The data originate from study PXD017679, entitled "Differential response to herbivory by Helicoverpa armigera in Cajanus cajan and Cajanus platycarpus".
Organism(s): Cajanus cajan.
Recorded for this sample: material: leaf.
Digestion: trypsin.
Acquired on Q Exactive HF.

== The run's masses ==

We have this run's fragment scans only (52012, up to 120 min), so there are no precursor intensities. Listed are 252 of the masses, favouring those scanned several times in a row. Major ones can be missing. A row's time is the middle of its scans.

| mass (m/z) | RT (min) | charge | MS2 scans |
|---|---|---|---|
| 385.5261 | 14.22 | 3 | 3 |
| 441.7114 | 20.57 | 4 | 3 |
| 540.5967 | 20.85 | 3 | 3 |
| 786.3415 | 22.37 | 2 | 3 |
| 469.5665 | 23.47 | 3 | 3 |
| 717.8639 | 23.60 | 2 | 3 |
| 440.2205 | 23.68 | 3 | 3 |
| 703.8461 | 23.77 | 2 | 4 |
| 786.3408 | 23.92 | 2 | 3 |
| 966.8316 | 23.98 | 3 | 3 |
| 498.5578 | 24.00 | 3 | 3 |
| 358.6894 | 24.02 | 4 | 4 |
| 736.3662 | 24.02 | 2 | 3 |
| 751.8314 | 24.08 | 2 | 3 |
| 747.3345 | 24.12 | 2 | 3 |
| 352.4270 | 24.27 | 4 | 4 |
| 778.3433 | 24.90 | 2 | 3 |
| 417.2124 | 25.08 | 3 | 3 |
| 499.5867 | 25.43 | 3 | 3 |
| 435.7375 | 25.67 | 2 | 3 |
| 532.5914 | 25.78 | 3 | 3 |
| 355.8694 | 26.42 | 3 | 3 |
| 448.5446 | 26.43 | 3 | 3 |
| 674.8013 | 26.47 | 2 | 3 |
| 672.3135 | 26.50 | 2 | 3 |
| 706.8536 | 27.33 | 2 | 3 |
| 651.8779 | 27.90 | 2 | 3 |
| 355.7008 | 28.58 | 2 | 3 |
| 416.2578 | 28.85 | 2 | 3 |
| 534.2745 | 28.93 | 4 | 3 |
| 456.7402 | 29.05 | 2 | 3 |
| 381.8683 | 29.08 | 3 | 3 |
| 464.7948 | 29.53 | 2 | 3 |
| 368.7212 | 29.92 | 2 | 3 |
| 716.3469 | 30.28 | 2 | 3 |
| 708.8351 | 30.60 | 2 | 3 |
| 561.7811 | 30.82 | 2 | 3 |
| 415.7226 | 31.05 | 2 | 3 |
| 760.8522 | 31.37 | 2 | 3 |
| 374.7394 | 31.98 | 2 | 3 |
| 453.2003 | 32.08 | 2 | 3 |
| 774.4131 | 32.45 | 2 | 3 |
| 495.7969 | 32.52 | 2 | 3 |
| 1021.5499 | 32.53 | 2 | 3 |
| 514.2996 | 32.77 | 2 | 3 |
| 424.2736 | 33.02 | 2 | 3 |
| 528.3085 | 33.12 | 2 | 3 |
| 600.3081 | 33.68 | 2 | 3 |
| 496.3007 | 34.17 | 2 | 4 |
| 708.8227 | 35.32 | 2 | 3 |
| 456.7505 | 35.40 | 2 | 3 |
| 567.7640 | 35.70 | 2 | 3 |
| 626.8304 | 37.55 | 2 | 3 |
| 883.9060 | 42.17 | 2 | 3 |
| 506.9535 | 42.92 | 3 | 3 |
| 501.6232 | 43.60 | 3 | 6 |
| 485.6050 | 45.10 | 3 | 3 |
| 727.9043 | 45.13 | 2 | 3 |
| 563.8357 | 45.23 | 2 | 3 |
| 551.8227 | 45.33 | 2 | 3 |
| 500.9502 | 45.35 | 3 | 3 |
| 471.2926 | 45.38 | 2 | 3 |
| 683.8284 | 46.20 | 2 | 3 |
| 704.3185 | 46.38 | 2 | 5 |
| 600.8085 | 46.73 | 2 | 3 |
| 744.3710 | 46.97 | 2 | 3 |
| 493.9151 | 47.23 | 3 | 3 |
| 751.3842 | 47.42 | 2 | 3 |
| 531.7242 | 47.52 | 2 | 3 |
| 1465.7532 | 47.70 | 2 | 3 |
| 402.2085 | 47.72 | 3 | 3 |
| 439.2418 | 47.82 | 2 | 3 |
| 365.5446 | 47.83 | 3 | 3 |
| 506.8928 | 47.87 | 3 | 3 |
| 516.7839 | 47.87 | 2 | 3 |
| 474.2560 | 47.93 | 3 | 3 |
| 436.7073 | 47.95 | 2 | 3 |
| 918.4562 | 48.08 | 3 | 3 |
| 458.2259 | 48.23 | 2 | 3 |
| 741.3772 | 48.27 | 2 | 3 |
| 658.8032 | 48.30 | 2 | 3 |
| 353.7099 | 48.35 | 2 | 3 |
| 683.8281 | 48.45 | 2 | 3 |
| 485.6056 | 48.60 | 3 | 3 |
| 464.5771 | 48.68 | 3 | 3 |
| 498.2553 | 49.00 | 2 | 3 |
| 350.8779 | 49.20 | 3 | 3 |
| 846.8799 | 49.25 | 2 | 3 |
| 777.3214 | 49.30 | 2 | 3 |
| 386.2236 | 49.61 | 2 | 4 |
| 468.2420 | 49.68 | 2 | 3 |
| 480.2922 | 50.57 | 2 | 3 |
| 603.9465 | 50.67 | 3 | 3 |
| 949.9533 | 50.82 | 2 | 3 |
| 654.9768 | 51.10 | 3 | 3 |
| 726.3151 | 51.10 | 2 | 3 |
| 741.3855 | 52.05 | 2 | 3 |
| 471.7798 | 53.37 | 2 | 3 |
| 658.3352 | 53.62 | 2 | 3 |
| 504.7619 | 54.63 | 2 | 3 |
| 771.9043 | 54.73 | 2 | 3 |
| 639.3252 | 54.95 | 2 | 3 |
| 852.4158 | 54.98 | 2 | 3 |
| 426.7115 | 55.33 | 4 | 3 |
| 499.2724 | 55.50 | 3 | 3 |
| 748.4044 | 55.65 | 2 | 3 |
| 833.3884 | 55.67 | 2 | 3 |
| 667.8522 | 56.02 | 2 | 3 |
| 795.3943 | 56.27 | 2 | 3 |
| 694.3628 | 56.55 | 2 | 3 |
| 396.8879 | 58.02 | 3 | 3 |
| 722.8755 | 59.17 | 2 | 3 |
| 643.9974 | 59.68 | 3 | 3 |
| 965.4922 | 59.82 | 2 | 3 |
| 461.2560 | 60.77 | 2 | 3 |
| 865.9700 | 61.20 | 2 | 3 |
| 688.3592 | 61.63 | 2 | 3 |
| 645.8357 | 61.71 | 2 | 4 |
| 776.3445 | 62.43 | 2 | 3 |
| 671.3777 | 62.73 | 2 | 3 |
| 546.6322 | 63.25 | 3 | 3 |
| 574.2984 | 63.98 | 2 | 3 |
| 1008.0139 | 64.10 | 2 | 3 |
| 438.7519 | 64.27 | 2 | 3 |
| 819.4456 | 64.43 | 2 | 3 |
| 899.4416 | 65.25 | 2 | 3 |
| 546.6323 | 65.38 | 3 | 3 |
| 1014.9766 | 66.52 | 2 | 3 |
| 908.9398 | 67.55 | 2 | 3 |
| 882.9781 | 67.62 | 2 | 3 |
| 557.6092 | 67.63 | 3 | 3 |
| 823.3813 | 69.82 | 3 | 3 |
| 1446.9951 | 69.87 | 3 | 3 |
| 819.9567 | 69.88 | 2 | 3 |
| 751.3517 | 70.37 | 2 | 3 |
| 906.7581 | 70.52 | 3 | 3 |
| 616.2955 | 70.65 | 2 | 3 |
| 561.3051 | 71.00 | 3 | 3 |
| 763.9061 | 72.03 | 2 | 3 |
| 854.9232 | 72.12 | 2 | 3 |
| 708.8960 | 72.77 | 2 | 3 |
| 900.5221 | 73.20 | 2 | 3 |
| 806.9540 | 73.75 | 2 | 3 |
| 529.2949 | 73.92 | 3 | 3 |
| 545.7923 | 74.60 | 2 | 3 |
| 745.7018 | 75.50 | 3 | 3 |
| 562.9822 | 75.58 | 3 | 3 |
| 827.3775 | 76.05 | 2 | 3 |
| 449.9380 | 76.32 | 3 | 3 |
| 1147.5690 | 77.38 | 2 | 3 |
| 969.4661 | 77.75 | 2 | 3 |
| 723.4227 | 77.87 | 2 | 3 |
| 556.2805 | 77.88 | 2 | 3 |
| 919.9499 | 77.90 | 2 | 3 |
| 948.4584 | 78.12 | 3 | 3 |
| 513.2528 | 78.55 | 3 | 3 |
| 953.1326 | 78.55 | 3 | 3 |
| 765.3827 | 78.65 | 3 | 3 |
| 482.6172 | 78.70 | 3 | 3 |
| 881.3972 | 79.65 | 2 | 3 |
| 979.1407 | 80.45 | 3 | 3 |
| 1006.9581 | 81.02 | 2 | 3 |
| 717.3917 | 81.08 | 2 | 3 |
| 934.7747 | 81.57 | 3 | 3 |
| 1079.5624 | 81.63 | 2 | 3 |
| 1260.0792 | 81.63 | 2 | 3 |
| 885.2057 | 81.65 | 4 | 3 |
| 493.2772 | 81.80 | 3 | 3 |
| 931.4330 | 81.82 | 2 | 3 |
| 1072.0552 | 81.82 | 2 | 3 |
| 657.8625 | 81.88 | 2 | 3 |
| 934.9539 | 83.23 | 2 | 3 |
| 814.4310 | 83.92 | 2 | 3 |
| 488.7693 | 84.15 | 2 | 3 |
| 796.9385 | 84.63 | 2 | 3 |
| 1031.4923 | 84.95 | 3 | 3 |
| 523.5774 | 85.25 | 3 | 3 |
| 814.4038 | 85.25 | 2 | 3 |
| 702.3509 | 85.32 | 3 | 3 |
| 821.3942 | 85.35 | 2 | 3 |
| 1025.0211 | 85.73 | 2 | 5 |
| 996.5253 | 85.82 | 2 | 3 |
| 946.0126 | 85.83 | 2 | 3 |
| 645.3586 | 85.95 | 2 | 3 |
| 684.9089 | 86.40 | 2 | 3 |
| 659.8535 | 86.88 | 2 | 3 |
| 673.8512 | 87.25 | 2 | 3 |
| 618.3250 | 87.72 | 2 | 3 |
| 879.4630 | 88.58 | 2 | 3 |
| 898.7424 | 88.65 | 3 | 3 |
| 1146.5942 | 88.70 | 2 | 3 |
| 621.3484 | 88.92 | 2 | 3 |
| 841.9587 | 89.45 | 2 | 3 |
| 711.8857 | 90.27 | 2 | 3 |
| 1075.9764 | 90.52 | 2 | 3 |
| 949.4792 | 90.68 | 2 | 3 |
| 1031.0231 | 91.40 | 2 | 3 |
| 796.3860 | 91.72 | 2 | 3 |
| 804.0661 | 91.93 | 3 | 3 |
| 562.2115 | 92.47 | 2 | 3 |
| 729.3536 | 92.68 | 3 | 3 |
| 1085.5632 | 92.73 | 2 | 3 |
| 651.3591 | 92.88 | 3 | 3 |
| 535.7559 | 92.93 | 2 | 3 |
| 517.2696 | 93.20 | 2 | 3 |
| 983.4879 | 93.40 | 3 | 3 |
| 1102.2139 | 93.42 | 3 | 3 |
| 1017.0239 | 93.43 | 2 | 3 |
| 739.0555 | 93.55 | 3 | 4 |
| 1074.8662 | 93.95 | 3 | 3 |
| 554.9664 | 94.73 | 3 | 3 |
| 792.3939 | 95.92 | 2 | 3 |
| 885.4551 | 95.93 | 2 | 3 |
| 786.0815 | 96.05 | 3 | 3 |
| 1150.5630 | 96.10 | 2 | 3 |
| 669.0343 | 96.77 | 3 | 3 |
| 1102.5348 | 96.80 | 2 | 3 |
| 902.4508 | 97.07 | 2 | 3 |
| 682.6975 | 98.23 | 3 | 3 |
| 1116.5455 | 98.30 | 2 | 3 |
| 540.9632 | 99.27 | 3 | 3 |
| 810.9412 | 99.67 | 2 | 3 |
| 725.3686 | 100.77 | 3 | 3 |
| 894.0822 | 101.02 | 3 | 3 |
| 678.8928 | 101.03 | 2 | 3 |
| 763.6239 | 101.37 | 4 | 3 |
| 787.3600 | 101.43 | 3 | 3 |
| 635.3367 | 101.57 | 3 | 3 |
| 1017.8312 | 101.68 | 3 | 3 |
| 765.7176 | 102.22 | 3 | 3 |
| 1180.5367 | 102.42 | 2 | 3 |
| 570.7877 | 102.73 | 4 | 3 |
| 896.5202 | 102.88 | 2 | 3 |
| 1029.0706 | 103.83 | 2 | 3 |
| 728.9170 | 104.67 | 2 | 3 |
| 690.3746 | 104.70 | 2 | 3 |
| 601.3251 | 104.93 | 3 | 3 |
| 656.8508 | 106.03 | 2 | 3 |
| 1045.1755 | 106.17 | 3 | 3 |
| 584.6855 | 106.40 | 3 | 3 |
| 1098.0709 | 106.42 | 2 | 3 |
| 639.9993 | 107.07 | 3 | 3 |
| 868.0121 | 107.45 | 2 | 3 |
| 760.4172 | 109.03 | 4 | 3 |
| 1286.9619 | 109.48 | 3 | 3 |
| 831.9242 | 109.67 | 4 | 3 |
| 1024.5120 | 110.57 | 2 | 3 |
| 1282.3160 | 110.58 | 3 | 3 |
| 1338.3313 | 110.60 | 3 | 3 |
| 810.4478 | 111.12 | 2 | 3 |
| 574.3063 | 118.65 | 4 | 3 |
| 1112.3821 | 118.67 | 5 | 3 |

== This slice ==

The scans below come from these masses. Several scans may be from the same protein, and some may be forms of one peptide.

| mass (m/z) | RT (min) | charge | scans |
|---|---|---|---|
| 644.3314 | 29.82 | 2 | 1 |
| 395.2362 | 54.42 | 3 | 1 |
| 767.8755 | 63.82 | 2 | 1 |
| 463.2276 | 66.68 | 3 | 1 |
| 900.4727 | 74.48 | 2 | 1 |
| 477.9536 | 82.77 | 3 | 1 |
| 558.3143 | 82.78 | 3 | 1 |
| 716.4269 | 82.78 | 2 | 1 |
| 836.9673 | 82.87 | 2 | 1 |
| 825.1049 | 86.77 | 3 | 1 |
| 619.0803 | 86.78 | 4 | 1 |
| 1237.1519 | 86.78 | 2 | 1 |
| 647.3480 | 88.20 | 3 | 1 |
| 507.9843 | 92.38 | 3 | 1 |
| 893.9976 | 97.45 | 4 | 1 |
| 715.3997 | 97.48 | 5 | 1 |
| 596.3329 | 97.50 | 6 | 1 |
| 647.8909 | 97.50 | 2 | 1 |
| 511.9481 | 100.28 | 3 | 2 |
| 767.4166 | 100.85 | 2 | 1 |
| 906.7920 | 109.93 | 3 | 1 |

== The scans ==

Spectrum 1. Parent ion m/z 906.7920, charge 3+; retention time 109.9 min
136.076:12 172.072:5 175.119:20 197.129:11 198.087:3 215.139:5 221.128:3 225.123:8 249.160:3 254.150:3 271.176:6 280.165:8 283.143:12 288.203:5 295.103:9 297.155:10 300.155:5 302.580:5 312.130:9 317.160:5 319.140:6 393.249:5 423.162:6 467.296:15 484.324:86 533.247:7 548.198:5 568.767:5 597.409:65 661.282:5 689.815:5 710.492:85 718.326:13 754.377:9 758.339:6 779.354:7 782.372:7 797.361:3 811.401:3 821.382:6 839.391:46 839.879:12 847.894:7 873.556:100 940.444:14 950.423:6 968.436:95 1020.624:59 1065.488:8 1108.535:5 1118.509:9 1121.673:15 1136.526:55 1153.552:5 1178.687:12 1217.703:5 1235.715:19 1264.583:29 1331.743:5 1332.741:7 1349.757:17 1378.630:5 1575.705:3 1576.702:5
Candidate: unknown

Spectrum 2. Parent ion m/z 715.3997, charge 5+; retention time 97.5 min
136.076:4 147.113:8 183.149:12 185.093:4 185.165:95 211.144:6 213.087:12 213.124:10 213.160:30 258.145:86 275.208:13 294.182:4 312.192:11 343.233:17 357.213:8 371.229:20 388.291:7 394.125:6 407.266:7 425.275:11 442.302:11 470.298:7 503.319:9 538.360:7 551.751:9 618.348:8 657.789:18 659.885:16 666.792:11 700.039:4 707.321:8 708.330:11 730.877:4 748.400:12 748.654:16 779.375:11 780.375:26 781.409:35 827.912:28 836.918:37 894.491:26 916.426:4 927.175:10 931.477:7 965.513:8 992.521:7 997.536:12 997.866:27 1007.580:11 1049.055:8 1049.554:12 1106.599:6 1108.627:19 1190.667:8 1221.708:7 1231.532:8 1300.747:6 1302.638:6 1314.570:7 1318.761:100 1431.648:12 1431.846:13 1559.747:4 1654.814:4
Candidate: LVSGLIPDSGTIHAHGEETVKIPLTLIYDDIKK 99%
Fragment annotation:
136.076 4 immonium Y
147.113 8 y1
183.149 12 internal IP-CO
185.093 4 internal PD-CO
185.165 95 a2
211.144 6 internal IP
213.087 12 internal PD
213.124 10 ?
213.160 30 b2
258.145 86 internal SGL
275.208 13 y2
294.182 4 internal PLT-H2O
312.192 11 internal PLT
343.233 17 ?
357.213 8 b4
371.229 20 internal SGLI
388.291 7 y3
394.125 6 internal YDD
407.266 7 ?
425.275 11 internal IPLT
442.302 11 a5
470.298 7 b5
503.319 9 y4
538.360 7 internal PLTLI
551.751 9 ?
618.348 8 y5
657.789 18 ?
659.885 16 y11++
666.792 11 ?
700.039 4 ?
707.321 8 ?
708.330 11 ?
730.877 4 ?
748.400 12 ?
748.654 16 ?
779.375 11 ?
780.375 26 ?
781.409 35 y6
827.912 28 ?
836.918 37 ?
894.491 26 y7
916.426 4 ?
927.175 10 ?
931.477 7 ?
965.513 8 ?
992.521 7 ?
997.536 12 y27+++
997.866 27 y27+++ isotope
1007.580 11 y8
1049.055 8 ?
1049.554 12 ?
1106.599 6 ?
1108.627 19 y9
1190.667 8 ?
1221.708 7 y10
1231.532 8 ?
1300.747 6 y11-H2O
1302.638 6 ?
1314.570 7 ?
1318.761 100 y11
1431.648 12 ?
1431.846 13 y12
1559.747 4 ?
1654.814 4 ?

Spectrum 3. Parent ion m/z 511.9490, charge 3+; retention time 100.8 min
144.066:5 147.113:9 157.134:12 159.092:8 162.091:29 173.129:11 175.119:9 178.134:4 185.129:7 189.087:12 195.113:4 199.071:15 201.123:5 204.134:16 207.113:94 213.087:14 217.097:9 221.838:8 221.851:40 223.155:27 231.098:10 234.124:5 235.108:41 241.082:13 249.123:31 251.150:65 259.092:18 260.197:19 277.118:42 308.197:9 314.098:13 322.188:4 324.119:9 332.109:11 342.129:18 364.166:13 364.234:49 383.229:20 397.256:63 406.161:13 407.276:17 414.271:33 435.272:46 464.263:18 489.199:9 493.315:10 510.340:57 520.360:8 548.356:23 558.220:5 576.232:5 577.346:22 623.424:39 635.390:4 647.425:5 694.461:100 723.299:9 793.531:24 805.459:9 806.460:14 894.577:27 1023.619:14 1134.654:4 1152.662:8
Candidate: FSFEETVAILHLK 99%
Fragment annotation:
144.066 5 ?
147.113 9 y1
157.134 12 internal AI-CO
159.092 8 ?
162.091 29 ?
173.129 11 internal TV-CO
175.119 9 ?
178.134 4 ?
185.129 7 internal AI
189.087 12 ?
195.113 4 ?
199.071 15 ?
201.123 5 internal TV
204.134 16 ?
207.113 94 a2
213.087 14 internal ET-H2O
217.097 9 b2-H2O
221.838 8 ?
221.851 40 ?
223.155 27 internal LH-CO
231.098 10 internal ET
234.124 5 ?
235.108 41 b2
241.082 13 internal EE-H2O
249.123 31 internal FE-CO
251.150 65 internal LH
259.092 18 internal EE
260.197 19 y2
277.118 42 internal FE
308.197 9 ?
314.098 13 ?
322.188 4 ?
324.119 9 ?
332.109 11 ?
342.129 18 ?
364.166 13 b3-H2O
364.234 49 internal ILH
383.229 20 ?
397.256 63 y3
406.161 13 internal FEE
407.276 17 ?
414.271 33 ?
435.272 46 internal AILH
464.263 18 ?
489.199 9 ?
493.315 10 y4-NH3
510.340 57 y4
520.360 8 ?
548.356 23 ?
558.220 5 ?
576.232 5 ?
577.346 22 ?
623.424 39 y5
635.390 4 ?
647.425 5 ?
694.461 100 y6
723.299 9 b6-H2O
793.531 24 y7
805.459 9 ?
806.460 14 ?
894.577 27 y8
1023.619 14 y9
1134.654 4 y10-H2O
1152.662 8 y10
Looks chimeric with: DTDILAAFR (2+), giving 175.119: y1, 322.188: y2, 332.109: b3, 464.263: y4, 577.346: y5, 805.459: y7

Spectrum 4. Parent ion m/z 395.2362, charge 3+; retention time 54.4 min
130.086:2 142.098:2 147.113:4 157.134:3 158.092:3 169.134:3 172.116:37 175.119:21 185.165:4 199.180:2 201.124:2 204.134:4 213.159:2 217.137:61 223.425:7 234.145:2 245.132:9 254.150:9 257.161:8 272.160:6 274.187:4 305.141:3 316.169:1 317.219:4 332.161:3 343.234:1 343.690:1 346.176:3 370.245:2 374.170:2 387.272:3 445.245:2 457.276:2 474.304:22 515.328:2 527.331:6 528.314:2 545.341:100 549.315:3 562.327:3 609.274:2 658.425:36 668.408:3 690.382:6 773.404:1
Candidate: VIVVSHGGFIR 80%
Fragment annotation:
130.086 2 ?
142.098 2 ?
147.113 4 ?
157.134 3 ?
158.092 3 y1-NH3
169.134 3 ?
172.116 37 ?
175.119 21 y1
185.165 4 a2
199.180 2 ?
201.124 2 ?
204.134 4 ?
213.159 2 b2
217.137 61 ?
223.425 7 ?
234.145 2 ?
245.132 9 ?
254.150 9 ?
257.161 8 ?
272.160 6 ?
274.187 4 ?
305.141 3 ?
316.169 1 ?
317.219 4 ?
332.161 3 ?
343.234 1 ?
343.690 1 y6++
346.176 3 ?
370.245 2 ?
374.170 2 ?
387.272 3 ?
445.245 2 ?
457.276 2 ?
474.304 22 ?
515.328 2 ?
527.331 6 ?
528.314 2 ?
545.341 100 ?
549.315 3 y5
562.327 3 ?
609.274 2 ?
658.425 36 ?
668.408 3 ?
690.382 6 ?
773.404 1 y7

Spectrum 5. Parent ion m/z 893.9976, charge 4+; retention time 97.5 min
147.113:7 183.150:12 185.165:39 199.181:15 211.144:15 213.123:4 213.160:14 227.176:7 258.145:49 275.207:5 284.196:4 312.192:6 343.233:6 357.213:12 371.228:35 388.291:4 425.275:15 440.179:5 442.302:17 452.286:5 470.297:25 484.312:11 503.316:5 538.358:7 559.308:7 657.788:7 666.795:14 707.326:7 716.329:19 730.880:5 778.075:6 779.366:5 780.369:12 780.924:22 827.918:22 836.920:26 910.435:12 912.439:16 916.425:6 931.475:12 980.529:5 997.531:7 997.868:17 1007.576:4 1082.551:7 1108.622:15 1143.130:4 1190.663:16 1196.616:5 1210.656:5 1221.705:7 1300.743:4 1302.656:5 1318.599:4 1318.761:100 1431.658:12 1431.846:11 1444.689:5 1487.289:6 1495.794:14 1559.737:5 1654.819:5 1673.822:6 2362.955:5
Same neutral mass as scan 2, in a different charge state and at about the same time. Shared peaks include that scan's y3, y4, y8, y9, y10, y11, y12 and y27+++.
Candidate: LVSGLIPDSGTIHAHGEETVKIPLTLIYDDIKK 90%
Fragment annotation:
147.113 7 y1
183.150 12 ?
185.165 39 a2
199.181 15 ?
211.144 15 ?
213.123 4 ?
213.160 14 b2
227.176 7 ?
258.145 49 internal SGL
275.207 5 y2
284.196 4 internal GLI
312.192 6 internal PLT
343.233 6 ?
357.213 12 b4
371.228 35 internal SGLI
388.291 4 y3
425.275 15 internal IPLT
440.179 5 ?
442.302 17 a5
452.286 5 b5-H2O
470.297 25 b5
484.312 11 ?
503.316 5 y4
538.358 7 internal PLTLI
559.308 7 ?
657.788 7 ?
666.795 14 ?
707.326 7 ?
716.329 19 ?
730.880 5 ?
778.075 6 ?
779.366 5 ?
780.369 12 ?
780.924 22 ?
827.918 22 ?
836.920 26 ?
910.435 12 ?
912.439 16 ?
916.425 6 ?
931.475 12 ?
980.529 5 ?
997.531 7 y27+++
997.868 17 y27+++ isotope
1007.576 4 y8
1082.551 7 ?
1108.622 15 y9
1143.130 4 ?
1190.663 16 ?
1196.616 5 ?
1210.656 5 y21++
1221.705 7 y10
1300.743 4 y11-H2O
1302.656 5 ?
1318.599 4 ?
1318.761 100 y11
1431.658 12 ?
1431.846 11 y12
1444.689 5 ?
1487.289 6 y27-NH3++
1495.794 14 y27++
1559.737 5 ?
1654.819 5 ?
1673.822 6 ?
2362.955 5 ?

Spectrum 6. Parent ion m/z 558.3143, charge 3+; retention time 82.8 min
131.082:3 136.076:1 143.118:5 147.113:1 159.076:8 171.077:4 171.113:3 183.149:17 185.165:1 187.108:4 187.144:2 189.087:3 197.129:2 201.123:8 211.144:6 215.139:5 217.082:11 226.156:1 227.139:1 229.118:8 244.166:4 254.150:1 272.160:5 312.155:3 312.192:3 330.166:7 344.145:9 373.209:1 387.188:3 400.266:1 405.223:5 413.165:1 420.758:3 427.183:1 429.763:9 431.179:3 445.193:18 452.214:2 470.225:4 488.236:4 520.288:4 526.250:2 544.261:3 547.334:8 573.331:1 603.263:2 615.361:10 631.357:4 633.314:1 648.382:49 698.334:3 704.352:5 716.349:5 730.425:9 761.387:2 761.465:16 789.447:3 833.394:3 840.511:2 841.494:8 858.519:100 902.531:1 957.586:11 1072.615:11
Candidate: TGITDIDVPITFRPK 99%
Fragment annotation:
131.082 3 a2
136.076 1 ?
143.118 5 internal GI-CO
147.113 1 y1
159.076 8 b2
171.077 4 ?
171.113 3 internal GI
183.149 17 internal PI-CO
185.165 1 ?
187.108 4 ?
187.144 2 internal IT-CO
189.087 3 internal TD-CO
197.129 2 internal VP
201.123 8 internal DI-CO
211.144 6 internal PI
215.139 5 internal IT
217.082 11 internal TD
226.156 1 y2-H2O
227.139 1 y2-NH3
229.118 8 internal DI
244.166 4 y2
254.150 1 b3-H2O
272.160 5 b3
312.155 3 internal DVP
312.192 3 internal PIT
330.166 7 internal ITD
344.145 9 internal DID
373.209 1 b4
387.188 3 internal GITD
400.266 1 y3
405.223 5 internal TFR
413.165 1 ?
420.758 3 y7-H2O++
427.183 1 ?
429.763 9 y7++
431.179 3 ?
445.193 18 internal TDID
452.214 2 ?
470.225 4 b5-H2O
488.236 4 b5
520.288 4 ?
526.250 2 ?
544.261 3 ?
547.334 8 y4
573.331 1 ?
603.263 2 ?
615.361 10 internal PITFR
631.357 4 y5-NH3
633.314 1 ?
648.382 49 y5
698.334 3 b7-H2O
704.352 5 ?
716.349 5 b7
730.425 9 ?
761.387 2 ?
761.465 16 y6
789.447 3 ?
833.394 3 ?
840.511 2 y7-H2O
841.494 8 y7-NH3
858.519 100 y7
902.531 1 ?
957.586 11 y8
1072.615 11 y9

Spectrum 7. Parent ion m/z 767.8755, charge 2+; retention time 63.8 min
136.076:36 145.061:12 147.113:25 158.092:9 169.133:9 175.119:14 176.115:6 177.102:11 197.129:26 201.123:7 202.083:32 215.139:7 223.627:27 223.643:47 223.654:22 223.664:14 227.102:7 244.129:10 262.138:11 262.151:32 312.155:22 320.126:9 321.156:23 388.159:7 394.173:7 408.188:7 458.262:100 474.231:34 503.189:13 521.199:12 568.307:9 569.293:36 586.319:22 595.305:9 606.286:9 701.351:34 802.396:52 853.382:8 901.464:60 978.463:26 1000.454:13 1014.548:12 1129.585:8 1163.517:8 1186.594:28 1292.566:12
Candidate: unidentified

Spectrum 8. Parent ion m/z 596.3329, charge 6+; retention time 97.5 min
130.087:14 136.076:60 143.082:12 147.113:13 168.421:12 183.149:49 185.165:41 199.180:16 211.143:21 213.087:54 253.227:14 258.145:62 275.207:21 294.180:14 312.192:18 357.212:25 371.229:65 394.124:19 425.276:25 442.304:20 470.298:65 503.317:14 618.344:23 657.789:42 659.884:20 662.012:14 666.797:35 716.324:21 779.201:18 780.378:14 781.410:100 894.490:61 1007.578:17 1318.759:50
Same neutral mass as scan 5, at another charge and at about the same time. Shared peaks include that scan's b4, b5, y1, y2, y4, y8 and y11.
Candidate: LVSGLIPDSGTIHAHGEETVKIPLTLIYDDIKK 90%
Fragment annotation:
130.087 14 y1-NH3
136.076 60 immonium Y
143.082 12 ?
147.113 13 y1
168.421 12 ?
183.149 49 internal IP-CO
185.165 41 a2
199.180 16 ?
211.143 21 internal IP
213.087 54 internal PD
253.227 14 ?
258.145 62 internal SGL
275.207 21 y2
294.180 14 internal PLT-H2O
312.192 18 internal PLT
357.212 25 b4
371.229 65 internal SGLI
394.124 19 internal YDD
425.276 25 internal IPLT
442.304 20 a5
470.298 65 b5
503.317 14 y4
618.344 23 y5
657.789 42 ?
659.884 20 y11++
662.012 14 ?
666.797 35 ?
716.324 21 ?
779.201 18 ?
780.378 14 ?
781.410 100 y6
894.490 61 y7
1007.578 17 y8
1318.759 50 y11

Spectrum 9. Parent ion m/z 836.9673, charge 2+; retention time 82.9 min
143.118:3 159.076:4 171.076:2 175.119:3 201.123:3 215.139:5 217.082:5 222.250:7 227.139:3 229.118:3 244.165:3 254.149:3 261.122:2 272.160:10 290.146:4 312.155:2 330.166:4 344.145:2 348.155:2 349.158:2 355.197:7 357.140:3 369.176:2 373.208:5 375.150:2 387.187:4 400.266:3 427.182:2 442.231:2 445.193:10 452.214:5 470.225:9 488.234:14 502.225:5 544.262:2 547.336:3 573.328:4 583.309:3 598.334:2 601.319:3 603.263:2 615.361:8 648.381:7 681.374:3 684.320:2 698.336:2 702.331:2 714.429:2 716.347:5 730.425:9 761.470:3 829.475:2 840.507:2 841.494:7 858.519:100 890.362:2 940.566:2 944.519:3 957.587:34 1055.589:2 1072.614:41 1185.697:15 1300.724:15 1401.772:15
The same neutral mass as scan 6, at another charge and at about the same time. The peaks in common include that scan's y2, y3, y4, y5, y6, y7, y8 and y9.
Candidate: TGITDIDVPITFRPK 99%
Fragment annotation:
143.118 3 ?
159.076 4 b2
171.076 2 ?
175.119 3 ?
201.123 3 internal DI-CO
215.139 5 internal IT
217.082 5 internal TD
222.250 7 ?
227.139 3 y2-NH3
229.118 3 internal DI
244.165 3 y2
254.149 3 b3-H2O
261.122 2 ?
272.160 10 b3
290.146 4 ?
312.155 2 internal DVP
330.166 4 internal ITD
344.145 2 internal DID
348.155 2 ?
349.158 2 ?
355.197 7 b4-H2O
357.140 3 ?
369.176 2 ?
373.208 5 b4
375.150 2 ?
387.187 4 internal GITD
400.266 3 y3
427.182 2 ?
442.231 2 ?
445.193 10 internal TDID
452.214 5 ?
470.225 9 b5-H2O
488.234 14 b5
502.225 5 ?
544.262 2 ?
547.336 3 y4
573.328 4 a6
583.309 3 b6-H2O
598.334 2 ?
601.319 3 b6
603.263 2 ?
615.361 8 internal PITFR
648.381 7 y5
681.374 3 ?
684.320 2 ?
698.336 2 b7-H2O
702.331 2 ?
714.429 2 ?
716.347 5 b7
730.425 9 ?
761.470 3 y6
829.475 2 ?
840.507 2 y7-H2O
841.494 7 y7-NH3
858.519 100 y7
890.362 2 ?
940.566 2 y8-NH3
944.519 3 ?
957.587 34 y8
1055.589 2 y9-NH3
1072.614 41 y9
1185.697 15 y10
1300.724 15 y11
1401.772 15 y12

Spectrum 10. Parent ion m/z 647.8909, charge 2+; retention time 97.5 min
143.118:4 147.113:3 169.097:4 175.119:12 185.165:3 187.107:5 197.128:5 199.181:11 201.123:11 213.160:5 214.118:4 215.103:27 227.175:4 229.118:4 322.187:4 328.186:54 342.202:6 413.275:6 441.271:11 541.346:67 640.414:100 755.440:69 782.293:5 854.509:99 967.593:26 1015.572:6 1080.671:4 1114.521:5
Candidate: VDLIVDVPVIGR 99%
Fragment annotation:
143.118 4 ?
147.113 3 ?
169.097 4 ?
175.119 12 y1
185.165 3 internal IV-CO
187.107 5 a2
197.128 5 internal VP
199.181 11 internal LI-CO
201.123 11 internal DL-CO
213.160 5 internal IV
214.118 4 ?
215.103 27 b2
227.175 4 internal LI
229.118 4 internal DL
322.187 4 ?
328.186 54 b3
342.202 6 internal DLI
413.275 6 a4
441.271 11 b4
541.346 67 y5
640.414 100 y6
755.440 69 y7
782.293 5 ?
854.509 99 y8
967.593 26 y9
1015.572 6 ?
1080.671 4 y10
1114.521 5 ?

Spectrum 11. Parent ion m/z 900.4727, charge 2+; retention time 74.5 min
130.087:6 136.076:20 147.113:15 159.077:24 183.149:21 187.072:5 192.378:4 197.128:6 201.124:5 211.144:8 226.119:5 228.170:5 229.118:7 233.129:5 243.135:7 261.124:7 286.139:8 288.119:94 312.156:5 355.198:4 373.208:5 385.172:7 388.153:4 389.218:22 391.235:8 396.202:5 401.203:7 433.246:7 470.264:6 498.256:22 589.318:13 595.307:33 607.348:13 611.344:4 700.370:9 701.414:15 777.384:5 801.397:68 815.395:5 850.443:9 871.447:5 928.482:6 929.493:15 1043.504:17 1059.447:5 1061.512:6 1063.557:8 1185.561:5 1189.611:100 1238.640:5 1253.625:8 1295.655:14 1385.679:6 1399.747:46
Candidate: TGEIPIPYKPDVDLDK 99%
Fragment annotation:
130.087 6 y1-NH3
136.076 20 immonium Y
147.113 15 y1
159.077 24 b2
183.149 21 internal IP-CO
187.072 5 internal GE
192.378 4 ?
197.128 6 ?
201.124 5 internal DL-CO
211.144 8 internal IP
226.119 5 ?
228.170 5 ?
229.118 7 internal DL
233.129 5 internal PY-CO
243.135 7 internal EI
261.124 7 internal PY
286.139 8 ?
288.119 94 b3
312.156 5 internal PDV
355.198 4 ?
373.208 5 a4
385.172 7 ?
388.153 4 ?
389.218 22 internal PYK
391.235 8 ?
396.202 5 ?
401.203 7 b4
433.246 7 ?
470.264 6 a5
498.256 22 b5
589.318 13 y5
595.307 33 y10++
607.348 13 ?
611.344 4 b6
700.370 9 internal PYKPDV
701.414 15 ?
777.384 5 ?
801.397 68 y7
815.395 5 ?
850.443 9 ?
871.447 5 ?
928.482 6 ?
929.493 15 y8
1043.504 17 ?
1059.447 5 ?
1061.512 6 ?
1063.557 8 ?
1185.561 5 ?
1189.611 100 y10
1238.640 5 ?
1253.625 8 ?
1295.655 14 ?
1385.679 6 ?
1399.747 46 y12
Looks chimeric with: VKYLGPFSAQTPSYLK (2+), giving 228.170: b2, 391.235: b3, 607.348: y5, 1238.640: y11, 1295.655: y12

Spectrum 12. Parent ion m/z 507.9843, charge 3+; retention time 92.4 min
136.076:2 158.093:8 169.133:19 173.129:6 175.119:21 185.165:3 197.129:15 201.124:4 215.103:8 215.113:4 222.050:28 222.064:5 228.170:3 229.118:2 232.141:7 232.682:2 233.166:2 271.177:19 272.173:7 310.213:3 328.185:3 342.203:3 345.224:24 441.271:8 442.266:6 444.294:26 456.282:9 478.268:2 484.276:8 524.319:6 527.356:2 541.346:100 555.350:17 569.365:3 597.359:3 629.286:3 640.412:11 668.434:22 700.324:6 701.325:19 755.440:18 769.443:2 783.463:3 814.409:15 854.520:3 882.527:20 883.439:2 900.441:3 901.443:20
Against scan 10, the neutral mass is about 227.16 Da heavier. The peaks in common include scan 10's y1, y5, y6 and y7. Shifted by that mass: scan 10's b2 to 442.266 (b4 here), b3 to 555.350 (b5 here), b4 to 668.434 (b6 here).
Candidate: VKVDLIVDVPVIGR 99%
Fragment annotation:
136.076 2 ?
158.093 8 y1-NH3
169.133 19 internal VP-CO
173.129 6 ?
175.119 21 y1
185.165 3 ?
197.129 15 internal VP
201.124 4 internal DL-CO
215.103 8 internal VD
215.113 4 y2-NH3
222.050 28 ?
222.064 5 ?
228.170 3 b2
229.118 2 internal DL
232.141 7 y2
232.682 2 ?
233.166 2 ?
271.177 19 y5++
272.173 7 ?
310.213 3 b3-NH3
328.185 3 internal VDL
342.203 3 internal DLI
345.224 24 y3
441.271 8 internal VDLI
442.266 6 b4
444.294 26 y4
456.282 9 internal KVDL
478.268 2 ?
484.276 8 ?
524.319 6 y5-NH3
527.356 2 a5
541.346 100 y5
555.350 17 b5
569.365 3 ?
597.359 3 ?
629.286 3 ?
640.412 11 y6
668.434 22 b6
700.324 6 ?
701.325 19 ?
755.440 18 y7
769.443 2 ?
783.463 3 ?
814.409 15 ?
854.520 3 ?
882.527 20 b8
883.439 2 ?
900.441 3 ?
901.443 20 ?

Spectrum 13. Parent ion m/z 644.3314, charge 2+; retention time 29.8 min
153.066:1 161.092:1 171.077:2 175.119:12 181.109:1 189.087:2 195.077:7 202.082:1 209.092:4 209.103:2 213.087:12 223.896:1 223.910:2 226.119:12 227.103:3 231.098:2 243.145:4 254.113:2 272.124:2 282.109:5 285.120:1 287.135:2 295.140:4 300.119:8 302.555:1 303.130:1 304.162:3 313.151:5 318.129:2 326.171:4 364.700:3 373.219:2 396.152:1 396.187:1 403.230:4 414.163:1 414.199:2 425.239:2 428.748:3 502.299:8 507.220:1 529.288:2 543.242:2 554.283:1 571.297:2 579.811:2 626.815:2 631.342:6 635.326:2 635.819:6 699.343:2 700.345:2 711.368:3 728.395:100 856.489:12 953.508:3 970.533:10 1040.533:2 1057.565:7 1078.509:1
Candidate: (ac)-STSNKPEVVER 99%
Fragment annotation:
153.066 1 ?
161.092 1 internal TS-CO
171.077 2 internal TS-H2O
175.119 12 y1
181.109 1 ?
189.087 2 internal TS
195.077 7 ?
202.082 1 internal SN
209.092 4 internal PE-H2O
209.103 2 ?
213.087 12 b2-H2O
223.896 1 ?
223.910 2 ?
226.119 12 ?
227.103 3 internal PE
231.098 2 b2
243.145 4 internal NK
254.113 2 ?
272.124 2 b5-NH3++
282.109 5 ?
285.120 1 internal TSN-H2O
287.135 2 y2-NH3
295.140 4 ?
300.119 8 b3-H2O
302.555 1 ?
303.130 1 internal TSN
304.162 3 y2
313.151 5 ?
318.129 2 b3
326.171 4 internal PEV
364.700 3 y6++
373.219 2 ?
396.152 1 ?
396.187 1 ?
403.230 4 y3
414.163 1 b4-H2O
414.199 2 ?
425.239 2 internal PEVV
428.748 3 y7++
502.299 8 y4
507.220 1 ?
529.288 2 y9++
543.242 2 b5-NH3
554.283 1 internal PEVVE
571.297 2 y10-NH3++
579.811 2 y10++
626.815 2 ?
631.342 6 y5
635.326 2 parent-H2O++
635.819 6 parent-NH3++
699.343 2 ?
700.345 2 ?
711.368 3 y6-NH3
728.395 100 y6
856.489 12 y7
953.508 3 y8-NH3
970.533 10 y8
1040.533 2 y9-NH3
1057.565 7 y9
1078.509 1 ?

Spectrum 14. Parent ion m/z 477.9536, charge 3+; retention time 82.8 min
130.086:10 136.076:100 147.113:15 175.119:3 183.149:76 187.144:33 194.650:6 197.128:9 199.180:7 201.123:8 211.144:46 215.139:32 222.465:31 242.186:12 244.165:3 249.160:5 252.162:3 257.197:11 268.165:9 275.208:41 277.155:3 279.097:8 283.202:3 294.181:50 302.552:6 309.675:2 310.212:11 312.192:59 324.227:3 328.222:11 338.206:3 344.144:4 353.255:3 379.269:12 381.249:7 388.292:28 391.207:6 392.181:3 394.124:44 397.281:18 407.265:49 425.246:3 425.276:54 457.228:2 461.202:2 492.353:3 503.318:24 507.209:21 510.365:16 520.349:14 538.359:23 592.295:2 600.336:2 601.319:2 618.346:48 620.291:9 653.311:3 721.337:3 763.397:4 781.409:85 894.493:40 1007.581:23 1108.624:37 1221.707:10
Compared with scan 8, this peptide measures about 2141.11 Da lighter. Recurring here: that scan's y1, y2, y4, y5, y6, y7 and y8.
Candidate: IPLTLIYDDIKK 99%
Fragment annotation:
130.086 10 y1-NH3
136.076 100 immonium Y
147.113 15 y1
175.119 3 ?
183.149 76 a2
187.144 33 internal LT-CO
194.650 6 y3++
197.128 9 internal LT-H2O
199.180 7 ?
201.123 8 ?
211.144 46 b2
215.139 32 internal LT
222.465 31 ?
242.186 12 internal IK
244.165 3 ?
249.160 5 internal IY-CO
252.162 3 y4++
257.197 11 y2-H2O
268.165 9 ?
275.208 41 y2
277.155 3 internal IY
279.097 8 internal YD
283.202 3 ?
294.181 50 internal PLT-H2O
302.552 6 ?
309.675 2 y5++
310.212 11 internal LTL-H2O
312.192 59 internal PLT
324.227 3 b3
328.222 11 internal LTL
338.206 3 ?
344.144 4 internal DDI
353.255 3 ?
379.269 12 ?
381.249 7 ?
388.292 28 y3
391.207 6 y6++
392.181 3 internal IYD
394.124 44 internal YDD
397.281 18 a4
407.265 49 b4-H2O
425.246 3 ?
425.276 54 b4
457.228 2 ?
461.202 2 ?
492.353 3 ?
503.318 24 y4
507.209 21 internal IYDD
510.365 16 a5
520.349 14 b5-H2O
538.359 23 b5
592.295 2 ?
600.336 2 y5-H2O
601.319 2 y5-NH3
618.346 48 y5
620.291 9 ?
653.311 3 ?
721.337 3 ?
763.397 4 y6-H2O
781.409 85 y6
894.493 40 y7
1007.581 23 y8
1108.624 37 y9
1221.707 10 y10

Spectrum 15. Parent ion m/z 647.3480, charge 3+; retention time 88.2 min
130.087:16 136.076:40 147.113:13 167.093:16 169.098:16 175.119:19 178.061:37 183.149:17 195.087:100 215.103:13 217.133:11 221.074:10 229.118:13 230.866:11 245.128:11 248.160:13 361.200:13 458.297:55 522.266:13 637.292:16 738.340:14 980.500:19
Candidate: GHIDVDTPFGAMKLPITK 90%
Fragment annotation:
130.087 16 y1-NH3
136.076 40 ?
147.113 13 y1
167.093 16 a2
169.098 16 ?
175.119 19 ?
178.061 37 ?
183.149 17 ?
195.087 100 b2
215.103 13 internal DV
217.133 11 internal PF-CO
221.074 10 ?
229.118 13 internal ID
230.866 11 ?
245.128 11 internal PF
248.160 13 y2
361.200 13 ?
458.297 55 y4
522.266 13 b5
637.292 16 b6
738.340 14 b7
980.500 19 ?

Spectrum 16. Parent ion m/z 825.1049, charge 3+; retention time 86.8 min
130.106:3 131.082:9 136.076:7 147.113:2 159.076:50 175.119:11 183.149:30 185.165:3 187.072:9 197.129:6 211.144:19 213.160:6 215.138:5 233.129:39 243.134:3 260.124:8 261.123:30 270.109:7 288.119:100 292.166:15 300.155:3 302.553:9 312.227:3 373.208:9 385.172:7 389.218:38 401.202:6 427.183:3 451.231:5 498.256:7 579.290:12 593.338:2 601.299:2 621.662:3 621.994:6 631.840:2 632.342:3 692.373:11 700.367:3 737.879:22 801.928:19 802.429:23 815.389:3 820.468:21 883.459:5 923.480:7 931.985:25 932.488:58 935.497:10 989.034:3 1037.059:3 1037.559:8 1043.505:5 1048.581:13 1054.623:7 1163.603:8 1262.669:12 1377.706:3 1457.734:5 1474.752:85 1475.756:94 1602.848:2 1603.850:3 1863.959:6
Against scan 11, the neutral mass is about 673.36 Da heavier. Shared peaks include that scan's b2, b3, b4 and b5. Shifted by that mass, divided by the ion's charge: scan 11's y1 to 820.468 (y6 here), y5 to 1262.669 (y10 here), y7 to 1474.752 (y12 here), y8 to 1602.848 (y13 here), y10++ to 931.985 (y15++ here).
Candidate: TGEIPIPYKPDVDLDKIQFER 99%
Fragment annotation:
130.106 3 ?
131.082 9 a2
136.076 7 immonium Y
147.113 2 ?
159.076 50 b2
175.119 11 y1
183.149 30 internal IP-CO
185.165 3 ?
187.072 9 internal GE
197.129 6 ?
211.144 19 internal IP
213.160 6 ?
215.138 5 internal EI-CO
233.129 39 internal PY-CO
243.134 3 internal EI
260.124 8 a3
261.123 30 internal PY
270.109 7 b3-H2O
288.119 100 b3
292.166 15 internal YK
300.155 3 internal GEI
302.553 9 ?
312.227 3 ?
373.208 9 a4
385.172 7 ?
389.218 38 internal PYK
401.202 6 b4
427.183 3 internal PDVD
451.231 5 y3
498.256 7 b5
579.290 12 y4
593.338 2 ?
601.299 2 internal PYKPD
621.662 3 ?
621.994 6 ?
631.840 2 y10++
632.342 3 y10++ isotope
692.373 11 y5
700.367 3 internal PYKPDV
737.879 22 y12++
801.928 19 y13++
802.429 23 y13++ isotope
815.389 3 ?
820.468 21 y6
883.459 5 y14++
923.480 7 y15-NH3++
931.985 25 y15++
932.488 58 ?
935.497 10 y7
989.034 3 ?
1037.059 3 y17++
1037.559 8 ?
1043.505 5 ?
1048.581 13 y8
1054.623 7 ?
1163.603 8 y9
1262.669 12 y10
1377.706 3 y11
1457.734 5 y12-NH3
1474.752 85 y12
1475.756 94 y12 isotope
1602.848 2 y13
1603.850 3 y13 isotope
1863.959 6 ?

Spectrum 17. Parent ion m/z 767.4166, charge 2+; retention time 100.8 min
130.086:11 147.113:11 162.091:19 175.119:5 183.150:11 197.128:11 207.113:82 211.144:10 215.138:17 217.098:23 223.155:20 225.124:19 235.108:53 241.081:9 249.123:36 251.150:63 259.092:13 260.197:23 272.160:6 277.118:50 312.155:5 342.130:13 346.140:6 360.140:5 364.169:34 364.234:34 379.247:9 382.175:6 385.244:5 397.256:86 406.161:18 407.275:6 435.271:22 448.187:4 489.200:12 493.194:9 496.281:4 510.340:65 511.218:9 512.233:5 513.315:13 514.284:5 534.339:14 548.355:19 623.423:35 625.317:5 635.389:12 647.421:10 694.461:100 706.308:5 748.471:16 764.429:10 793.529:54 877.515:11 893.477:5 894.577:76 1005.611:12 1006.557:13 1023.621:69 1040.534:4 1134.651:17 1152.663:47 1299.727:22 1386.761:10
The same neutral mass as scan 3, in a different charge state and at about the same time. Shared peaks include that scan's y3, y4, y5, y6, y7, y8, y9 and y10.
Candidate: FSFEETVAILHLK 99%
Fragment annotation:
130.086 11 y1-NH3
147.113 11 y1
162.091 19 ?
175.119 5 ?
183.150 11 ?
197.128 11 ?
207.113 82 a2
211.144 10 ?
215.138 17 ?
217.098 23 b2-H2O
223.155 20 internal LH-CO
225.124 19 ?
235.108 53 b2
241.081 9 internal EE-H2O
249.123 36 internal FE-CO
251.150 63 internal LH
259.092 13 internal EE
260.197 23 y2
272.160 6 internal TVA
277.118 50 internal FE
312.155 5 ?
342.130 13 internal EET-H2O
346.140 6 ?
360.140 5 internal EET
364.169 34 b3-H2O
364.234 34 internal ILH
379.247 9 y3-H2O
382.175 6 b3
385.244 5 internal TVAI
397.256 86 y3
406.161 18 internal FEE
407.275 6 ?
435.271 22 internal AILH
448.187 4 ?
489.200 12 ?
493.194 9 internal SFEE
496.281 4 ?
510.340 65 y4
511.218 9 b4
512.233 5 ?
513.315 13 ?
514.284 5 ?
534.339 14 ?
548.355 19 ?
623.423 35 y5
625.317 5 ?
635.389 12 ?
647.421 10 ?
694.461 100 y6
706.308 5 ?
748.471 16 ?
764.429 10 ?
793.529 54 y7
877.515 11 ?
893.477 5 ?
894.577 76 y8
1005.611 12 y9-H2O
1006.557 13 ?
1023.621 69 y9
1040.534 4 ?
1134.651 17 y10-H2O
1152.663 47 y10
1299.727 22 y11
1386.761 10 y12

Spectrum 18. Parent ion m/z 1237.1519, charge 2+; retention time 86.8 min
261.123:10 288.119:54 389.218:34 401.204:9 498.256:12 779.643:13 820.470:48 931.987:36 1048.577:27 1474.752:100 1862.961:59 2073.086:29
The same neutral mass as scan 16, in a different charge state and at about the same time. The peaks in common include scan 16's b3, b4, b5, y6, y8, y12 and y15++.
Candidate: TGEIPIPYKPDVDLDKIQFER 90%
Fragment annotation:
261.123 10 internal PY
288.119 54 b3
389.218 34 internal PYK
401.204 9 b4
498.256 12 b5
779.643 13 ?
820.470 48 y6
931.987 36 y15++
1048.577 27 y8
1474.752 100 y12
1862.961 59 y15
2073.086 29 y17

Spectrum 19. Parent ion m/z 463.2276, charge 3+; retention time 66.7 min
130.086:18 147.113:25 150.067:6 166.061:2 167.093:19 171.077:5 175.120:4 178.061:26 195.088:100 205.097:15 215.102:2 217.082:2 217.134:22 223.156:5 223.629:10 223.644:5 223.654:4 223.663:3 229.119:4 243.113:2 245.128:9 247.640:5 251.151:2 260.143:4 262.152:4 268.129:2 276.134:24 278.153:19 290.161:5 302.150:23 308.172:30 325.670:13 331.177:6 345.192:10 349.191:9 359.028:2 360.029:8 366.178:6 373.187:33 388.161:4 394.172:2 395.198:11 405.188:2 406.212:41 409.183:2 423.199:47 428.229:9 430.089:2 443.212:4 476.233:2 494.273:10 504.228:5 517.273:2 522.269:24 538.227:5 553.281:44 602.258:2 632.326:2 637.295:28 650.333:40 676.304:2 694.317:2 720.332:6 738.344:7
Compared with scan 15, this peptide measures about 552.36 Da lighter. Recurring here: scan 15's b2, b5, b6, b7 and y1.
Candidate: GHIDVDTPFGAMK 99%
Fragment annotation:
130.086 18 y1-NH3
147.113 25 y1
150.067 6 ?
166.061 2 ?
167.093 19 a2
171.077 5 ?
175.120 4 ?
178.061 26 ?
195.088 100 b2
205.097 15 internal FG
215.102 2 internal DV
217.082 2 internal DT
217.134 22 internal PF-CO
223.156 5 internal HI-CO
223.629 10 ?
223.644 5 ?
223.654 4 ?
223.663 3 ?
229.119 4 internal ID
243.113 2 ?
245.128 9 internal PF
247.640 5 ?
251.151 2 internal HI
260.143 4 y2-H2O
262.152 4 ?
268.129 2 ?
276.134 24 internal FGA
278.153 19 y2
290.161 5 b3-H2O
302.150 23 internal PFG
308.172 30 b3
325.670 13 y6++
331.177 6 y3-H2O
345.192 10 ?
349.191 9 y3
359.028 2 ?
360.029 8 ?
366.178 6 internal HID
373.187 33 internal PFGA
388.161 4 ?
394.172 2 ?
395.198 11 ?
405.188 2 b4-H2O
406.212 41 y4
409.183 2 ?
423.199 47 b4
428.229 9 ?
430.089 2 ?
443.212 4 internal IDVD
476.233 2 ?
494.273 10 a5
504.228 5 internal PFGAM
517.273 2 ?
522.269 24 b5
538.227 5 ?
553.281 44 y5
602.258 2 ?
632.326 2 ?
637.295 28 b6
650.333 40 y6
676.304 2 ?
694.317 2 ?
720.332 6 b7-H2O
738.344 7 b7

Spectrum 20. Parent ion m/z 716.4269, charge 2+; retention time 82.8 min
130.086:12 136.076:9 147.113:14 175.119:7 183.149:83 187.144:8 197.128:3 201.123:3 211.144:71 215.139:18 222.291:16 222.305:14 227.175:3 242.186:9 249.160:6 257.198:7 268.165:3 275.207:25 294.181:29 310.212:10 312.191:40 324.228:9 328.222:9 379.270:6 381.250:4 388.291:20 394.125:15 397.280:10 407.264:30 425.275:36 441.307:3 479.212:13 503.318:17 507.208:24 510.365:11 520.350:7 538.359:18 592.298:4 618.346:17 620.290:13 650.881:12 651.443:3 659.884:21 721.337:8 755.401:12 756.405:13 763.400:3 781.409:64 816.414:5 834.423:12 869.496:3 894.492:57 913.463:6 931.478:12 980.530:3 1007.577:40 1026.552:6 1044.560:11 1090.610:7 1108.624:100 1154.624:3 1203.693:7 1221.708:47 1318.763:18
Same neutral mass as scan 14, in a different charge state and at about the same time. Shared peaks include scan 14's y3, y4, y5, y6, y7, y8, y9 and y10.
Candidate: IPLTLIYDDIKK 99%
Fragment annotation:
130.086 12 y1-NH3
136.076 9 immonium Y
147.113 14 y1
175.119 7 ?
183.149 83 a2
187.144 8 internal LT-CO
197.128 3 internal LT-H2O
201.123 3 ?
211.144 71 b2
215.139 18 internal LT
222.291 16 ?
222.305 14 ?
227.175 3 internal LI
242.186 9 internal IK
249.160 6 ?
257.198 7 y2-H2O
268.165 3 ?
275.207 25 y2
294.181 29 internal PLT-H2O
310.212 10 internal LTL-H2O
312.191 40 internal PLT
324.228 9 b3
328.222 9 internal LTL
379.270 6 ?
381.250 4 ?
388.291 20 y3
394.125 15 internal YDD
397.280 10 a4
407.264 30 b4-H2O
425.275 36 b4
441.307 3 internal LTLI
479.212 13 ?
503.318 17 y4
507.208 24 internal IYDD
510.365 11 a5
520.350 7 b5-H2O
538.359 18 b5
592.298 4 ?
618.346 17 y5
620.290 13 ?
650.881 12 y11-H2O++
651.443 3 b6
659.884 21 y11++
721.337 8 ?
755.401 12 ?
756.405 13 ?
763.400 3 y6-H2O
781.409 64 y6
816.414 5 ?
834.423 12 ?
869.496 3 ?
894.492 57 y7
913.463 6 ?
931.478 12 ?
980.530 3 ?
1007.577 40 y8
1026.552 6 b9-H2O
1044.560 11 b9
1090.610 7 y9-H2O
1108.624 100 y9
1154.624 3 ?
1203.693 7 y10-H2O
1221.708 47 y10
1318.763 18 y11

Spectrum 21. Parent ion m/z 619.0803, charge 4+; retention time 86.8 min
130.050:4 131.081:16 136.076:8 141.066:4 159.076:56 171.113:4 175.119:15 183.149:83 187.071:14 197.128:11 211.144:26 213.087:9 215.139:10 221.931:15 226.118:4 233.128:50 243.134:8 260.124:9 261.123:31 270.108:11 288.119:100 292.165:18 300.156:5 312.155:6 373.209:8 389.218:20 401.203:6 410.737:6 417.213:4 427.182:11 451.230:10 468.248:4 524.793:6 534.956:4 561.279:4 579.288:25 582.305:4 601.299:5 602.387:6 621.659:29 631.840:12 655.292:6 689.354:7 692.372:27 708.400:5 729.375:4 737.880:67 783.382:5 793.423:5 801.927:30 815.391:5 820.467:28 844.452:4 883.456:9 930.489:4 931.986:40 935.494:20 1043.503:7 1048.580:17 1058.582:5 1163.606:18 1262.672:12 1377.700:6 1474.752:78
The same neutral mass as scan 16, in a different charge state and at about the same time. Recurring here: that scan's y10, y10++, y11, y12, y12++, y13++, y14++ and y15++.
Candidate: TGEIPIPYKPDVDLDKIQFER 99%
Fragment annotation:
130.050 4 ?
131.081 16 a2
136.076 8 immonium Y
141.066 4 b2-H2O
159.076 56 b2
171.113 4 ?
175.119 15 y1
183.149 83 internal IP-CO
187.071 14 internal GE
197.128 11 ?
211.144 26 internal IP
213.087 9 internal PD
215.139 10 internal EI-CO
221.931 15 ?
226.118 4 y3++
233.128 50 internal PY-CO
243.134 8 internal EI
260.124 9 a3
261.123 31 internal PY
270.108 11 b3-H2O
288.119 100 b3
292.165 18 internal YK
300.156 5 internal GEI
312.155 6 internal PDV
373.209 8 a4
389.218 20 internal PYK
401.203 6 b4
410.737 6 y6++
417.213 4 ?
427.182 11 internal PDVD
451.230 10 y3
468.248 4 y7++
524.793 6 y8++
534.956 4 y13+++
561.279 4 y4-H2O
579.288 25 y4
582.305 4 y9++
601.299 5 internal PYKPD
602.387 6 ?
621.659 29 y15+++
631.840 12 y10++
655.292 6 internal PDVDLD
689.354 7 y11++
692.372 27 y5
708.400 5 ?
729.375 4 ?
737.880 67 y12++
783.382 5 ?
793.423 5 ?
801.927 30 y13++
815.391 5 ?
820.467 28 y6
844.452 4 ?
883.456 9 y14++
930.489 4 ?
931.986 40 y15++
935.494 20 y7
1043.503 7 ?
1048.580 17 y8
1058.582 5 ?
1163.606 18 y9
1262.672 12 y10
1377.700 6 y11
1474.752 78 y12

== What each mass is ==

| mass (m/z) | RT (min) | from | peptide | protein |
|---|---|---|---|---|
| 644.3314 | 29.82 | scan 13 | (ac)-STSNKPEVVER | Desiccation protectant protein Lea14 isogeny (A0A151QP34) |
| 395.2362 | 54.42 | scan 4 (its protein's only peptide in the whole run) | VIVVSHGGFIR (uncertain) | Phosphoglycerate mutase gpmB (A0A151T6D2), if the peptide is right (rests on one peptide) |
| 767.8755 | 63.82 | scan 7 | no label | - |
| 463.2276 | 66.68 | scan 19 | GHIDVDTPFGAMK | Desiccation protectant protein Lea14 isogeny (A0A151QP34) |
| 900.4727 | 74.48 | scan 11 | TGEIPIPYKPDVDLDK | Desiccation protectant protein Lea14 isogeny (A0A151QP34) |
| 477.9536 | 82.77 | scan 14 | IPLTLIYDDIKK | Desiccation protectant protein Lea14 isogeny (A0A151QP34) |
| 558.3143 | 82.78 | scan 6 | TGITDIDVPITFRPK | Desiccation protectant protein Lea14 isogeny (A0A151QP34) |
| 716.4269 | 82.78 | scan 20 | IPLTLIYDDIKK | Desiccation protectant protein Lea14 isogeny (A0A151QP34) |
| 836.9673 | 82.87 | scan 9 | TGITDIDVPITFRPK | Desiccation protectant protein Lea14 isogeny (A0A151QP34) |
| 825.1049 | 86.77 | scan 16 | TGEIPIPYKPDVDLDKIQFER | Desiccation protectant protein Lea14 isogeny (A0A151QP34) |
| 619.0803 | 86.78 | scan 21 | TGEIPIPYKPDVDLDKIQFER | Desiccation protectant protein Lea14 isogeny (A0A151QP34) |
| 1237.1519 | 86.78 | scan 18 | TGEIPIPYKPDVDLDKIQFER | Desiccation protectant protein Lea14 isogeny (A0A151QP34) |
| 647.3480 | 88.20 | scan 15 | GHIDVDTPFGAMKLPITK | Desiccation protectant protein Lea14 isogeny (A0A151QP34) |
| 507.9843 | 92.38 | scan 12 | VKVDLIVDVPVIGR | Desiccation protectant protein Lea14 isogeny (A0A151QP34) |
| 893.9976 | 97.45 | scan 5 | LVSGLIPDSGTIHAHGEETVKIPLTLIYDDIKK | Desiccation protectant protein Lea14 isogeny (A0A151QP34) |
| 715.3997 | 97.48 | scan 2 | LVSGLIPDSGTIHAHGEETVKIPLTLIYDDIKK | Desiccation protectant protein Lea14 isogeny (A0A151QP34) |
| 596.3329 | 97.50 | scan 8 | LVSGLIPDSGTIHAHGEETVKIPLTLIYDDIKK | Desiccation protectant protein Lea14 isogeny (A0A151QP34) |
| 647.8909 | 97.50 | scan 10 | VDLIVDVPVIGR | Desiccation protectant protein Lea14 isogeny (A0A151QP34) |
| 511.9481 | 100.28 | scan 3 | FSFEETVAILHLK | Desiccation protectant protein Lea14 isogeny (A0A151QP34) |
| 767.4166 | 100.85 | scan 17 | FSFEETVAILHLK | Desiccation protectant protein Lea14 isogeny (A0A151QP34) |
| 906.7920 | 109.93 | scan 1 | no label | - |

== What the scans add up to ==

- Scans 2, 3, 5, 6, 8, 9, 10, 11, 12, 13, 14, 15, 16, 17, 18, 19, 20 and 21: 11 peptides of Desiccation protectant protein Lea14 isogeny (KK1_047339, A0A151QP34). These scans cover residues 2-12, 101-133, 148-161, 169-202, 241-255 and 276-293 of its 315 residues.